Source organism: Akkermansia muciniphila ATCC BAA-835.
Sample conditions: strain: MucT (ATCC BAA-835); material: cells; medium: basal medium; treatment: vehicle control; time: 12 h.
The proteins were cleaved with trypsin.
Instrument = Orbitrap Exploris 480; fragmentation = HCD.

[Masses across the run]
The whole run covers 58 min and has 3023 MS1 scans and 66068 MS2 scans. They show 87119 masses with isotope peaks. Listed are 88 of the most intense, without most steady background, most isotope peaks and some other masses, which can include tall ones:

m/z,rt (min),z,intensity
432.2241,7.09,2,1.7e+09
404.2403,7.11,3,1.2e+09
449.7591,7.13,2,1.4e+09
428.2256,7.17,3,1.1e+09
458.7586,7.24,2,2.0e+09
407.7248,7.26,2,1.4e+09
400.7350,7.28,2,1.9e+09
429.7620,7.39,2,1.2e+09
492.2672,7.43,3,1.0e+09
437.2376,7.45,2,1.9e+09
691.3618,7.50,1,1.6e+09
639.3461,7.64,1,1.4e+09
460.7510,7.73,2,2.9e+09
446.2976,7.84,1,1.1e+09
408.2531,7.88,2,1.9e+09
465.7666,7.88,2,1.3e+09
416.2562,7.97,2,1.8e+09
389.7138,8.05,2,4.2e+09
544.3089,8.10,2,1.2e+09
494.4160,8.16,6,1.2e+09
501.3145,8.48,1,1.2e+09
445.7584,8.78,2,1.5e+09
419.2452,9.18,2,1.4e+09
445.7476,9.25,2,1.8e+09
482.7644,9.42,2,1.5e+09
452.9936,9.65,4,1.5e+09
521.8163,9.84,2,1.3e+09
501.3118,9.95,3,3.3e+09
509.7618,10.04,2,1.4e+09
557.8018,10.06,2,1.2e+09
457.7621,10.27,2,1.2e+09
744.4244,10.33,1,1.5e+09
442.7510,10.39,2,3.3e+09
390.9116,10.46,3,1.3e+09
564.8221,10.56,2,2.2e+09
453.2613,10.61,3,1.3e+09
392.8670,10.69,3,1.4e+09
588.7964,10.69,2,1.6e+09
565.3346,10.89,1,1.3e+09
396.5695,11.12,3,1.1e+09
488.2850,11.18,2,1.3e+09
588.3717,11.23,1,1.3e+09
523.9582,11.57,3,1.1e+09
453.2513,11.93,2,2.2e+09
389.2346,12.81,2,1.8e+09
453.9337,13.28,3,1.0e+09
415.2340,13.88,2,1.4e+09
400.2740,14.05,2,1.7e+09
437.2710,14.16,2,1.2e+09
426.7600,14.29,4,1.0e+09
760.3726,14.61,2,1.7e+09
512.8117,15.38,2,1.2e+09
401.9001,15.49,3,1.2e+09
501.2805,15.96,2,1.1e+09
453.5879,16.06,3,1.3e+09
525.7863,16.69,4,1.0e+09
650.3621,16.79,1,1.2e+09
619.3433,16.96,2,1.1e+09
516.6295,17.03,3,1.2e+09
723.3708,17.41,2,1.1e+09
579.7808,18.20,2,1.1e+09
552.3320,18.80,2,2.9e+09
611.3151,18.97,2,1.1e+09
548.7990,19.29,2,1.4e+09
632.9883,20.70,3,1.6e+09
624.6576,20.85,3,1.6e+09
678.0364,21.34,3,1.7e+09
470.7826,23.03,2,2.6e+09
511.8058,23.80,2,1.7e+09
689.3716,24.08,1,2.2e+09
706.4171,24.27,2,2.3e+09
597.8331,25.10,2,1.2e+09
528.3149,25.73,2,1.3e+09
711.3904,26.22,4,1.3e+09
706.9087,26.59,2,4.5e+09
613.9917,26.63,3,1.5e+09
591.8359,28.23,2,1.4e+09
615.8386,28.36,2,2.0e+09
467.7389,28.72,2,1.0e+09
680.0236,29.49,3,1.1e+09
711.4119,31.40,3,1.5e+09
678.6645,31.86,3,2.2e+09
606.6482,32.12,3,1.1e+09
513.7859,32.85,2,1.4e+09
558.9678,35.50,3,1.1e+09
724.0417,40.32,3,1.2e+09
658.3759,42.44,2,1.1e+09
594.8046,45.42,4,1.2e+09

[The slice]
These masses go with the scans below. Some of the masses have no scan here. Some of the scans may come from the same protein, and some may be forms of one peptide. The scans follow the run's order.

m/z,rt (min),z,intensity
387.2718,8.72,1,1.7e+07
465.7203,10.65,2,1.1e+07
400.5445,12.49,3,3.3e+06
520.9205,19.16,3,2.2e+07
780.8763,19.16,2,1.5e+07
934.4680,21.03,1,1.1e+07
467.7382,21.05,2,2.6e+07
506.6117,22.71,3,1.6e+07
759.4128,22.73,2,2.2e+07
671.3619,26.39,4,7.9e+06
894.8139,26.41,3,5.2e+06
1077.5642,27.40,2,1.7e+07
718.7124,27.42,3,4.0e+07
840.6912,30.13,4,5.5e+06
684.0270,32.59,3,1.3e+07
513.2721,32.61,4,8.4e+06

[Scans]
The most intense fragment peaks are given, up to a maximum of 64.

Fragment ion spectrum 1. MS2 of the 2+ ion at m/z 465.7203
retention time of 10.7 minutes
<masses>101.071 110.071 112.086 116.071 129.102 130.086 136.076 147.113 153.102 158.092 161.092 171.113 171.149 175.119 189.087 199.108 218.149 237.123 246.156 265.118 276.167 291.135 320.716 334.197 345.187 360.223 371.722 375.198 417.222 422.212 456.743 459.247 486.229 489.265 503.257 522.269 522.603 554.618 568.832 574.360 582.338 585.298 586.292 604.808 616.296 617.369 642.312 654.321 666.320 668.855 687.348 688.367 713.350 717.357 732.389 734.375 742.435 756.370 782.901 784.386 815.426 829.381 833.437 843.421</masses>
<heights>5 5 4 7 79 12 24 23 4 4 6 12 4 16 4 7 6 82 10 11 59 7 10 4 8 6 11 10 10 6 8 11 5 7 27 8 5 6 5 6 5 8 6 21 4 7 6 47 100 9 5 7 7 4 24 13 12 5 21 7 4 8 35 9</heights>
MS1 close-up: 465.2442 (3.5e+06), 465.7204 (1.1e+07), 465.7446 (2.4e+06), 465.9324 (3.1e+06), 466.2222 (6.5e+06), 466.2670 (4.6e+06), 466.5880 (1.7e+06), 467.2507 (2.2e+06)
Peak identities: 175.119 y1 +R, 246.156 y2 +A, 375.198 y3 +E, 503.257 y4 +Q, 666.320 y5 +Y, 829.381 y6 +Y, 265.118 b2 +TY, 158.092 y1-NH3, 486.229 y4-NH3, 237.123 a2, 101.071 Q immonium, 112.086 R-NH3 immonium, 136.076 Y immonium
Top hit: TYYQEAR (99%)
Source protein: Outer membrane protein assembly factor BamA (Amuc_1053, B2UQZ4)

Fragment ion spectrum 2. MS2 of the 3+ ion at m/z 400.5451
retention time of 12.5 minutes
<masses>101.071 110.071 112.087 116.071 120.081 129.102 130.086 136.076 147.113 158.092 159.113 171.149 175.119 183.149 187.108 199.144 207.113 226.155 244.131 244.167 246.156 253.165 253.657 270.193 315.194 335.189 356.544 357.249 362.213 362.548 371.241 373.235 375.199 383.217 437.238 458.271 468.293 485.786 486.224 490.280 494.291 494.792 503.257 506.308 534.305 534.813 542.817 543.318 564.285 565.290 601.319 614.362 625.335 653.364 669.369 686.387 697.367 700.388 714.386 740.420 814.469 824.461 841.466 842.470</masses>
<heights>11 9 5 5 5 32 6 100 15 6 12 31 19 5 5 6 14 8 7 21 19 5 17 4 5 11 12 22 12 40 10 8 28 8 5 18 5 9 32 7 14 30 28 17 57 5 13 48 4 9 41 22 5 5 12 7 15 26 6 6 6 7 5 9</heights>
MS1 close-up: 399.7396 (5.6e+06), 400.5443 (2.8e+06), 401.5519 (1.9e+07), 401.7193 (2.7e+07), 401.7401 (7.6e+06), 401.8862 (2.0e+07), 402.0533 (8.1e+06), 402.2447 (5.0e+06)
Relative to scan 1, this peptide measures about 269.19 Da heavier. Shared peaks include that scan's y1, y2, y3 and y4. Moved by the same mass: that scan's b2 to 534.305 (b4 here).
Peak identities: 175.119 y1 +R, 246.156 y2 +A, 375.199 y3 +E, 503.257 y4 +Q, 270.193 b2 +LR, 371.241 b3 +T, 534.305 b4 +Y, 697.367 b5 +Y, 158.092 y1-NH3, 253.165 b2-NH3, 506.308 a4, 669.369 a5, 101.071 Q immonium, 112.087 R-NH3 immonium, 136.076 Y immonium
Top hit: LRTYYQEAR (99%)
Source protein: Outer membrane protein assembly factor BamA (Amuc_1053, B2UQZ4)

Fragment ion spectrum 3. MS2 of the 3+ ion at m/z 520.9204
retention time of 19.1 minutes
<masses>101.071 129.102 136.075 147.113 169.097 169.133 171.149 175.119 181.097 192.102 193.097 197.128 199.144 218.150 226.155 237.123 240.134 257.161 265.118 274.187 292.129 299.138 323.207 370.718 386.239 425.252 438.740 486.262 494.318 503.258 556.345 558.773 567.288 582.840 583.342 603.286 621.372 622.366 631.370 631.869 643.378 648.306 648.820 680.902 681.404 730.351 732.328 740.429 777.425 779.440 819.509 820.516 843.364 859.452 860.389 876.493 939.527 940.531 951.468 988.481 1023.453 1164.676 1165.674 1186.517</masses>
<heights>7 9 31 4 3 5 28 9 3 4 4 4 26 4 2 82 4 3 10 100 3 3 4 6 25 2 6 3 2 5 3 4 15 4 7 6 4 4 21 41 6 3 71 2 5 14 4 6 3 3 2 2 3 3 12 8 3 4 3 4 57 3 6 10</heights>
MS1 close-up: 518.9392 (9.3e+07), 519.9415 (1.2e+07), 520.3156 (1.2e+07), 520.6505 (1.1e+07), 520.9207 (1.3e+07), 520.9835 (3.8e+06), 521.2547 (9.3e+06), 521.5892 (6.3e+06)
Peak identities: 175.119 y1 +R, 274.187 y2 +V, 486.262 y4 +PD, 438.740 y7^2+ +ARY, 503.258 y8^2+ +E, 567.288 y9^2+ +Q, 648.820 y10^2+ +Y, 730.351 y11^2+ +Y, 265.118 b2 +TY, 257.161 y2-NH3, 988.481 y8-NH3, 558.773 y9-NH3^2+, 237.123 a2, 292.129 internal-YQ, 101.071 Q immonium, 136.075 Y immonium
Top hit: TYYQEARYPDVR (99%)
Source protein: Outer membrane protein assembly factor BamA (Amuc_1053, B2UQZ4)
Probable second peptide in the scan: VVVPPKGAAPSAVPAAK, 3+, precursor 520.31. Ions: 147.113 y1, 199.144 b2, 218.150 y2, 386.239 y4, 556.345 y6, 643.378 y7, 740.429 y8, 819.509 b9, 939.527 y11, 1164.676 y13

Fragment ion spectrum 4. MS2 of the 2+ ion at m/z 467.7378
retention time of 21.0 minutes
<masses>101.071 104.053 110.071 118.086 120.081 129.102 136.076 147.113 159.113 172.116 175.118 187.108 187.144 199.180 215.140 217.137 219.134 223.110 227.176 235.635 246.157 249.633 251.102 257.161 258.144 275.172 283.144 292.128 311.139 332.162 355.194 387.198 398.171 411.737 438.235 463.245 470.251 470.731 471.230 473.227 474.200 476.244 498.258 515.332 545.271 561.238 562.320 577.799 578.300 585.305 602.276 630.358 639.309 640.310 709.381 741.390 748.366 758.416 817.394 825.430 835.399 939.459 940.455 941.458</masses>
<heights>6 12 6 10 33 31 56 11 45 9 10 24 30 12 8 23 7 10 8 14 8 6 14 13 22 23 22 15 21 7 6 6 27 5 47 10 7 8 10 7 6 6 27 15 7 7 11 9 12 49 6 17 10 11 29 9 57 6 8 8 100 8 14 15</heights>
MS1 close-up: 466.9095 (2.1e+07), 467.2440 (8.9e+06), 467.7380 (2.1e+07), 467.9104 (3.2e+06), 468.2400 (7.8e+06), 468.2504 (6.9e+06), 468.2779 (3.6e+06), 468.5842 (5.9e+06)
Peak identities: 147.113 y1 +K, 275.172 y2 +Q, 438.235 y3 +Y, 585.305 y4 +F, 748.366 y5 +Y, 835.399 y6 +S, 187.108 b2 +VS, 129.102 y1-H2O, 257.161 y2-H2O, 258.144 y2-NH3, 817.394 y6-H2O, 332.162 b3-H2O, 159.113 a2, 223.110 internal-SY-CO, 251.102 internal-SY, 283.144 internal-YF-CO, 292.128 internal-YQ, 311.139 internal-YF, 398.171 internal-SYF, 474.200 internal-YFY, 561.238 internal-SYFY, 101.071 Q immonium, 120.081 F immonium, 136.076 Y immonium
Top hit: VSYFYQK (99%)
Source protein: Outer membrane protein assembly factor BamA (Amuc_1053, B2UQZ4)
Probable second peptide in the scan: GRFHFQDGAVLR, 3+, precursor 468.25. Ions: 175.118 y1, 498.258 b4, 515.332 y5, 630.358 y6, 758.416 y7

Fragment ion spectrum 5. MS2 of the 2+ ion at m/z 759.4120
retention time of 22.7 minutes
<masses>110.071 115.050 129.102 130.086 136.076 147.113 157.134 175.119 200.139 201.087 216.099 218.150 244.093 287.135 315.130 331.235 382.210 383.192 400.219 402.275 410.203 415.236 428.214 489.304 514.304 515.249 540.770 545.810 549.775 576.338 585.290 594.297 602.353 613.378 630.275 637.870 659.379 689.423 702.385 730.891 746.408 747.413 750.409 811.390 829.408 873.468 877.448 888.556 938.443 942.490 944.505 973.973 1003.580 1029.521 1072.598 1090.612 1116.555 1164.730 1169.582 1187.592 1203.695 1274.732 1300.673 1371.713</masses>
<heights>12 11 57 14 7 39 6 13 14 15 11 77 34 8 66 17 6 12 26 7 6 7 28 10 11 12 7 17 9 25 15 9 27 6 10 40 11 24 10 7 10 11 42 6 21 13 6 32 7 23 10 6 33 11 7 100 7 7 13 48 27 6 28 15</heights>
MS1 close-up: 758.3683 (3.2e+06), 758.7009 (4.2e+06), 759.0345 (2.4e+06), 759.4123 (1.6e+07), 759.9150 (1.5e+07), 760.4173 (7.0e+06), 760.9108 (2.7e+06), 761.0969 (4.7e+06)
Peak identities: 147.113 y1 +K, 218.150 y2 +A, 331.235 y3 +I, 402.275 y4 +A, 489.304 y5 +S, 576.338 y6 +S, 689.423 y7 +L, 888.556 y9 +KA, 1003.580 y10 +D, 1090.612 y11 +S, 545.810 y11^2+, 1203.695 y12 +L, 602.353 y12^2+, 1274.732 y13 +A, 637.870 y13^2+, 702.385 y14^2+ +E, 115.050 b2 +GG, 244.093 b3 +E, 315.130 b4 +A, 428.214 b5 +L, 515.249 b6 +S, 630.275 b7 +D, 829.408 b9 +KA, 942.490 b10 +L, 1029.521 b11 +S, 1116.555 b12 +S, 1187.592 b13 +A, 594.297 b13^2+, 1300.673 b14 +I, 1371.713 b15 +A, 129.102 y1-H2O, 130.086 y1-NH3, 200.139 y2-H2O, 1072.598 y11-H2O, 410.203 b5-H2O, 811.390 b9-H2O, 549.775 b12-H2O^2+, 1169.582 b13-H2O, 585.290 b13-H2O^2+, 216.099 a3, 287.135 a4, 400.219 a5, 750.409 p-H2O^2+, 201.087 internal-EA
Top hit: GGEALSDKALSSAIAK (99%)
Source protein: Outer membrane protein assembly factor BamA (Amuc_1053, B2UQZ4)

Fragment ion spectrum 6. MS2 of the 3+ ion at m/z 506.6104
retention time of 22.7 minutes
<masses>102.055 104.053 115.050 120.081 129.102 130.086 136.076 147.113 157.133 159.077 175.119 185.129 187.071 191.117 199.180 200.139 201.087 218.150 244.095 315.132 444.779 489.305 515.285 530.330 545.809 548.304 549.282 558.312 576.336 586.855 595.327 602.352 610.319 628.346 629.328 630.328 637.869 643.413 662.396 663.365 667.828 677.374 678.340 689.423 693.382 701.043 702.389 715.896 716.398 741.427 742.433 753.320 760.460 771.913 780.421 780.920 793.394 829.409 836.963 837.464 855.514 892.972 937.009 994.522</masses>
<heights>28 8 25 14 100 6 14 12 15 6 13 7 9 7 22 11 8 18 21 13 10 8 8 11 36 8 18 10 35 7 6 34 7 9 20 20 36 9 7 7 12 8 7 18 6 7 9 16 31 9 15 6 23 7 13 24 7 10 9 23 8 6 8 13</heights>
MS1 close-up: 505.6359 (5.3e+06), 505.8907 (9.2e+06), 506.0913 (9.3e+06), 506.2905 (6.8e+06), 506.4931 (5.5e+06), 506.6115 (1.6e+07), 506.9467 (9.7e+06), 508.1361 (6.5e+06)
Same neutral mass as scan 5, at another charge and at about the same time. Recurring here: that scan's y2, y5, y6, y7, y11^2+, y12^2+, y13^2+ and y14^2+.
Peak identities: 147.113 y1 +K, 218.150 y2 +A, 489.305 y5 +SAI, 576.336 y6 +S, 689.423 y7 +L, 760.460 y8 +A, 444.779 y9^2+ +K, 545.809 y11^2+ +SD, 602.352 y12^2+ +L, 637.869 y13^2+ +A, 702.389 y14^2+ +E, 115.050 b2 +GG, 244.095 b3 +E, 315.132 b4 +A, 829.409 b9, 129.102 y1-H2O, 130.086 y1-NH3, 200.139 y2-H2O, 693.382 y14-H2O^2+, 102.055 E immonium
Top hit: GGEALSDKALSSAIAK (99%)
Source protein: Outer membrane protein assembly factor BamA (Amuc_1053, B2UQZ4)

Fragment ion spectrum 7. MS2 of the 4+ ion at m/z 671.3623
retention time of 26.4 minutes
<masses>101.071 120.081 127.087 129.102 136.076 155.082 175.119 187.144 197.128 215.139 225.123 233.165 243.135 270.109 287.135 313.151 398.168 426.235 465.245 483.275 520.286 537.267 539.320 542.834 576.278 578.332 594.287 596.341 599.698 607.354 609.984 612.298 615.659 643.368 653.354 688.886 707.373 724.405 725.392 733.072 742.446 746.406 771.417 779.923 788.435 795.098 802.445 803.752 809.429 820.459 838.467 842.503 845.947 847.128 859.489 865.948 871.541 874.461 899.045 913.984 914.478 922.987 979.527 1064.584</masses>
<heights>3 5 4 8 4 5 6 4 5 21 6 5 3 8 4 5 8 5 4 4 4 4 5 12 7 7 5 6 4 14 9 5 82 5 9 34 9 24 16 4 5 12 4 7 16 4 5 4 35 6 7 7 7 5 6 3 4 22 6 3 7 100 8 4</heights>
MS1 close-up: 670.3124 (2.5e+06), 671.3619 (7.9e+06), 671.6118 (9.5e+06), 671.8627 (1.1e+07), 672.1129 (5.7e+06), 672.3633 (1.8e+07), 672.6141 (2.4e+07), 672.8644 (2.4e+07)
Peak identities: 175.119 y1 +R, 871.541 y8, 542.834 y10^2+ +GR, 607.354 y11^2+ +E, 688.886 y12^2+ +Y, 724.405 y13^2+ +A, 483.275 y13^3+, 788.435 y14^2+ +Q, 845.947 y15^2+ +D, 874.461 y16^2+ +G, 922.987 y17^2+ +P, 615.659 y17^3+, 979.527 y18^2+ +L, 653.354 y18^3+, 1064.584 y20^2+ +GL, 795.098 y23^3+ +PGT, 243.135 b2 +EL, 612.298 b7, 725.392 b8 +L, 838.467 b9 +L, 803.752 b24^3+, 779.923 y14-NH3^2+, 865.948 y16-NH3^2+, 913.984 y17-H2O^2+, 914.478 y17-NH3^2+, 225.123 b2-H2O, 537.267 b6-H2O, 594.287 b7-H2O, 707.373 b8-H2O, 820.459 b9-H2O, 215.139 a2, 127.087 internal-GP-CO, 155.082 internal-GP, 197.128 internal-PV, 270.109 internal-PGD, 313.151 internal-GPGT, 398.168 internal-PGDQ, 426.235 internal-PGTGL, 539.320 internal-PGTGLL, 101.071 Q immonium, 136.076 Y immonium
Top hit: ELGPGTGLLPGDQAYEGRPVKSVSVR (99%)
Source protein: Outer membrane protein assembly factor BamA (Amuc_1053, B2UQZ4)

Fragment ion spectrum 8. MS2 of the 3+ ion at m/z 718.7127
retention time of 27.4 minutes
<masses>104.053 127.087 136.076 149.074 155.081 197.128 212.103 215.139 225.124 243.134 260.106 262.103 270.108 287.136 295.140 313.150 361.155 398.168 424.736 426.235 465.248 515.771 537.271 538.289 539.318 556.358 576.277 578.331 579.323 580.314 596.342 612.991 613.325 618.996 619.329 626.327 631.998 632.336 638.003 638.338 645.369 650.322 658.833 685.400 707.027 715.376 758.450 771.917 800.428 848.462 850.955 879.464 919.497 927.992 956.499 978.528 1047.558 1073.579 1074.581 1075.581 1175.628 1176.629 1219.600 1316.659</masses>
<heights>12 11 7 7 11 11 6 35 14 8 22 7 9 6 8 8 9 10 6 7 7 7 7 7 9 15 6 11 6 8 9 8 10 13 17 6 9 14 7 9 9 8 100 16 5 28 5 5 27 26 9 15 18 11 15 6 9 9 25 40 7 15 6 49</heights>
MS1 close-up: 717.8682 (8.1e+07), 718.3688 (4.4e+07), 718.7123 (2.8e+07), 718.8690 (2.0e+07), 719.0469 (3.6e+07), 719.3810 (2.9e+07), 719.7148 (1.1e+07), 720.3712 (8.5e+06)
Against scan 7, the neutral mass is about 528.30 Da lighter. Shared peaks include that scan's b2. Shifted by that mass, divided by the ion's charge: that scan's y12^2+ to 424.736 (y7^2+ here), y17^2+ to 658.833 (y12^2+ here), y18^2+ to 715.376 (y13^2+ here), y20^2+ to 800.428 (y15^2+ here), y23^3+ to 618.996 (y18^3+ here).
Peak identities: 556.358 y5, 685.400 y6 +E, 848.462 y7 +Y, 424.736 y7^2+, 919.497 y8 +A, 1047.558 y9 +Q, 1219.600 y11 +GD, 1316.659 y12 +P, 658.833 y12^2+, 715.376 y13^2+ +L, 771.917 y14^2+ +L, 800.428 y15^2+ +G, 850.955 y16^2+ +T, 879.464 y17^2+ +G, 927.992 y18^2+ +P, 618.996 y18^3+, 956.499 y19^2+ +G, 638.003 y19^3+, 243.134 b2 +EL, 515.771 y9-NH3^2+, 650.322 y12-NH3^2+, 225.124 b2-H2O, 537.271 b6-H2O, 215.139 a2, 127.087 internal-GP-CO, 155.081 internal-GP, 197.128 internal-PV, 212.103 internal-GPG, 270.108 internal-PGD, 313.150 internal-GPGT, 398.168 internal-PGDQ, 426.235 internal-PGTGL, 539.318 internal-PGTGLL, 136.076 Y immonium, 619.329 y18^3+ iso1, 638.338 y19^3+ iso1
Top hit: ELGPGTGLLPGDQAYEGRPVK (99%)
Source protein: Outer membrane protein assembly factor BamA (Amuc_1053, B2UQZ4)

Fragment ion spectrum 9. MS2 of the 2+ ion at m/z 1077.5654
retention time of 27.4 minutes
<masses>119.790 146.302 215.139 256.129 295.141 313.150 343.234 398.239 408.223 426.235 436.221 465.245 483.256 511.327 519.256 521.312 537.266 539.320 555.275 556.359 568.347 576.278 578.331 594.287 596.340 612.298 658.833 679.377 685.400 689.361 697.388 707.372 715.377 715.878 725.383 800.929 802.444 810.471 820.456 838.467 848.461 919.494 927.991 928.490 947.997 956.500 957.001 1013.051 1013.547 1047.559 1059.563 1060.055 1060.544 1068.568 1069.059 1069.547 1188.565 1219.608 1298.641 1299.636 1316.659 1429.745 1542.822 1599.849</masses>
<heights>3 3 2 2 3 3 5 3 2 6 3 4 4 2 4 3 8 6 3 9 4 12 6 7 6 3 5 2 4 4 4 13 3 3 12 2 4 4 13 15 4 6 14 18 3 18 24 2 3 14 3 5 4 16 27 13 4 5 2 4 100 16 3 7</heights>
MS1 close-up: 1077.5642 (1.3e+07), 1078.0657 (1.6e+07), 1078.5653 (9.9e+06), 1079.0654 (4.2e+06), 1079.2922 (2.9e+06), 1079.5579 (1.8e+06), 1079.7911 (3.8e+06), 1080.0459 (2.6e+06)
The same neutral mass as scan 8, in a different charge state and at about the same time. Recurring here: that scan's y8, y9, y11, y12, y12^2+, y13^2+, y18^2+ and y19^2+.
Peak identities: 343.234 y3 +PVK, 556.359 y5 +GR, 685.400 y6 +E, 848.461 y7 +Y, 919.494 y8 +A, 1047.559 y9 +Q, 1219.608 y11 +GD, 1316.659 y12 +P, 658.833 y12^2+, 1429.745 y13 +L, 715.377 y13^2+, 1542.822 y14 +L, 1599.849 y15 +G, 927.991 y18^2+ +PGT, 956.500 y19^2+ +G, 1013.051 y20^2+ +L, 555.275 b6, 612.298 b7 +G, 725.383 b8 +L, 838.467 b9 +L, 1298.641 y12-H2O, 1299.636 y12-NH3, 436.221 b5-H2O, 537.266 b6-H2O, 594.287 b7-H2O, 707.372 b8-H2O, 820.456 b9-H2O, 215.139 a2, 697.388 a8, 810.471 a9, 1068.568 p-H2O^2+, 1069.059 p-NH3^2+, 256.129 internal-PGT, 313.150 internal-GPGT, 426.235 internal-PGTGL, 539.320 internal-PGTGLL, 715.878 y13^2+ iso1, 928.490 y18^2+ iso1, 957.001 y19^2+ iso1, 1013.547 y20^2+ iso1
Top hit: ELGPGTGLLPGDQAYEGRPVK (99%)
Source protein: Outer membrane protein assembly factor BamA (Amuc_1053, B2UQZ4)

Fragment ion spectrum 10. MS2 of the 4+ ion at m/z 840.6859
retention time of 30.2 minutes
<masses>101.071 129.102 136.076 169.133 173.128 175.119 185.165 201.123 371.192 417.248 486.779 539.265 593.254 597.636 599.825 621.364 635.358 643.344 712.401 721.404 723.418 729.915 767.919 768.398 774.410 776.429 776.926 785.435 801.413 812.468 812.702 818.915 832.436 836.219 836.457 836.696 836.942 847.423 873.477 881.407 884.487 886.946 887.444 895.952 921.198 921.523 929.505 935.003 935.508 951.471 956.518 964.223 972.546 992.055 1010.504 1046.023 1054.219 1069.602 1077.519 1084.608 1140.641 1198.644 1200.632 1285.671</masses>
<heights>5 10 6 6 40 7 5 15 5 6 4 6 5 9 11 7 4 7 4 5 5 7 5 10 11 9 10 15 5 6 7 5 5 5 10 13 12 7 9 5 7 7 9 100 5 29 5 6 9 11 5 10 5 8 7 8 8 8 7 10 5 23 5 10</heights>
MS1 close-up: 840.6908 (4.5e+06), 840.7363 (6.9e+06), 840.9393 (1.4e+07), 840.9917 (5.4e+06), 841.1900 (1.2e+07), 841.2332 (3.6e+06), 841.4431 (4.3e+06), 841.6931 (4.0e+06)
Peak identities: 175.119 y1 +R, 417.248 y3 +LE, 774.410 y6 +NKD, 873.477 y7 +V, 972.546 y8 +V, 486.779 y8^2+, 1198.644 y10 +PE, 599.825 y10^2+, 1285.671 y11 +S, 643.344 y11^2+, 768.398 y13^2+ +SY, 818.915 y14^2+ +T, 847.423 y15^2+ +G, 895.952 y16^2+ +P, 597.636 y16^3+, 1010.504 y18^2+ +TQ, 1046.023 y19^2+ +A, 201.123 b2 +TV, 801.413 b7, 929.505 b8 +K, 635.358 b11^2+ +NLL, 721.404 b13^2+ +AT, 785.435 b14^2+ +Q, 956.518 b18^2+, 886.946 y16-H2O^2+, 887.444 y16-NH3^2+, 951.471 y17-NH3^2+, 712.401 b13-H2O^2+, 776.429 b14-H2O^2+, 776.926 b14-NH3^2+, 173.128 a2, 593.254 internal-PGTSYS, 101.071 Q immonium, 136.076 Y immonium
Top hit: TVSEDRLKNLLATQPGTSYSPEVVNKDLER (90%)
Source protein: Outer membrane protein assembly factor BamA (Amuc_1053, B2UQZ4)

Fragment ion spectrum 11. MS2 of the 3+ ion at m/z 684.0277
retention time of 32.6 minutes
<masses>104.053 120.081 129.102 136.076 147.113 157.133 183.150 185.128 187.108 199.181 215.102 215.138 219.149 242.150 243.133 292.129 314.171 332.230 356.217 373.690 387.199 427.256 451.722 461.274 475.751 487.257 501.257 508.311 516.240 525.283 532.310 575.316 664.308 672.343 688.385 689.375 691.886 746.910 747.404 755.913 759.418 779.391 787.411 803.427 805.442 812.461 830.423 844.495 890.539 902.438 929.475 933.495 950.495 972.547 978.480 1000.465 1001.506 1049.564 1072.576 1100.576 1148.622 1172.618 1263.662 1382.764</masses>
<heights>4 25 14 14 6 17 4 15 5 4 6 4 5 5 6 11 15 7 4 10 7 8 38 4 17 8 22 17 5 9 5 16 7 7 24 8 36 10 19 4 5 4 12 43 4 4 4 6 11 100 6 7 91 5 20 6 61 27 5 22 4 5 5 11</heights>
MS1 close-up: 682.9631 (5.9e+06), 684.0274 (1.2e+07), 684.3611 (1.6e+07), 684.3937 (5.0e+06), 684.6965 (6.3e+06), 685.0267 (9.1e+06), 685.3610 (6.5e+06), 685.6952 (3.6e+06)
Peak identities: 147.113 y1 +K, 332.230 y3 +GK, 461.274 y4 +E, 575.316 y5 +N, 803.427 y7 +DI, 950.495 y8 +F, 475.751 y8^2+, 1049.564 y9 +V, 525.283 y9^2+, 1148.622 y10 +V, 1263.662 y11 +D, 387.199 b3 +TER, 787.411 b7, 902.438 b8 +D, 451.722 b8^2+, 1001.506 b9 +V, 501.257 b9^2+, 1100.576 b10 +V, 129.102 y1-H2O, 759.418 a7, 1072.576 a10, 187.108 internal-VD-CO, 215.102 internal-VD, 120.081 F immonium
Top hit: TERPGFVDVVFDINEGKK (99%)
Source protein: Outer membrane protein assembly factor BamA (Amuc_1053, B2UQZ4)
Probable second peptide in the scan: ALELLQPLAEQGGVVGKEAK, 3+, precursor 684.06. Ions: 185.128 b2, 314.171 b3, 427.256 b4, 532.310 y5, 844.495 y9, 972.547 y10, 1382.764 y14

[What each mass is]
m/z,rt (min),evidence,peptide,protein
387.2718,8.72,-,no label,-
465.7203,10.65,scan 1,TYYQEAR,Outer membrane protein assembly factor BamA (B2UQZ4)
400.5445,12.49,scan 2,LRTYYQEAR,Outer membrane protein assembly factor BamA (B2UQZ4)
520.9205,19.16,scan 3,TYYQEARYPDVR,Outer membrane protein assembly factor BamA (B2UQZ4)
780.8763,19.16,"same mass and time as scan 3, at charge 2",TYYQEARYPDVR,Outer membrane protein assembly factor BamA (B2UQZ4)
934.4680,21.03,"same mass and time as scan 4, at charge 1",VSYFYQK,Outer membrane protein assembly factor BamA (B2UQZ4)
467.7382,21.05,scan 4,VSYFYQK,Outer membrane protein assembly factor BamA (B2UQZ4)
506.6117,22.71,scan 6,GGEALSDKALSSAIAK,Outer membrane protein assembly factor BamA (B2UQZ4)
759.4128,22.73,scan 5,GGEALSDKALSSAIAK,Outer membrane protein assembly factor BamA (B2UQZ4)
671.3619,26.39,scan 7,ELGPGTGLLPGDQAYEGRPVKSVSVR,Outer membrane protein assembly factor BamA (B2UQZ4)
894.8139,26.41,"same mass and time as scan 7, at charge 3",ELGPGTGLLPGDQAYEGRPVKSVSVR,Outer membrane protein assembly factor BamA (B2UQZ4)
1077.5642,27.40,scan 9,ELGPGTGLLPGDQAYEGRPVK,Outer membrane protein assembly factor BamA (B2UQZ4)
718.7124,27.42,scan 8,ELGPGTGLLPGDQAYEGRPVK,Outer membrane protein assembly factor BamA (B2UQZ4)
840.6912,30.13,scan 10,TVSEDRLKNLLATQPGTSYSPEVVNKDLER,Outer membrane protein assembly factor BamA (B2UQZ4)
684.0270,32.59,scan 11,TERPGFVDVVFDINEGKK,Outer membrane protein assembly factor BamA (B2UQZ4)
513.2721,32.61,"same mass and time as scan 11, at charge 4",TERPGFVDVVFDINEGKK,Outer membrane protein assembly factor BamA (B2UQZ4)

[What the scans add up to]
- Scans 1, 2, 3, 4, 5, 6, 7, 8, 9, 10 and 11: 9 peptides of Outer membrane protein assembly factor BamA (Amuc_1053, B2UQZ4). These scans cover residues 44-69, 76-105 and 163-217 of its 807 residues.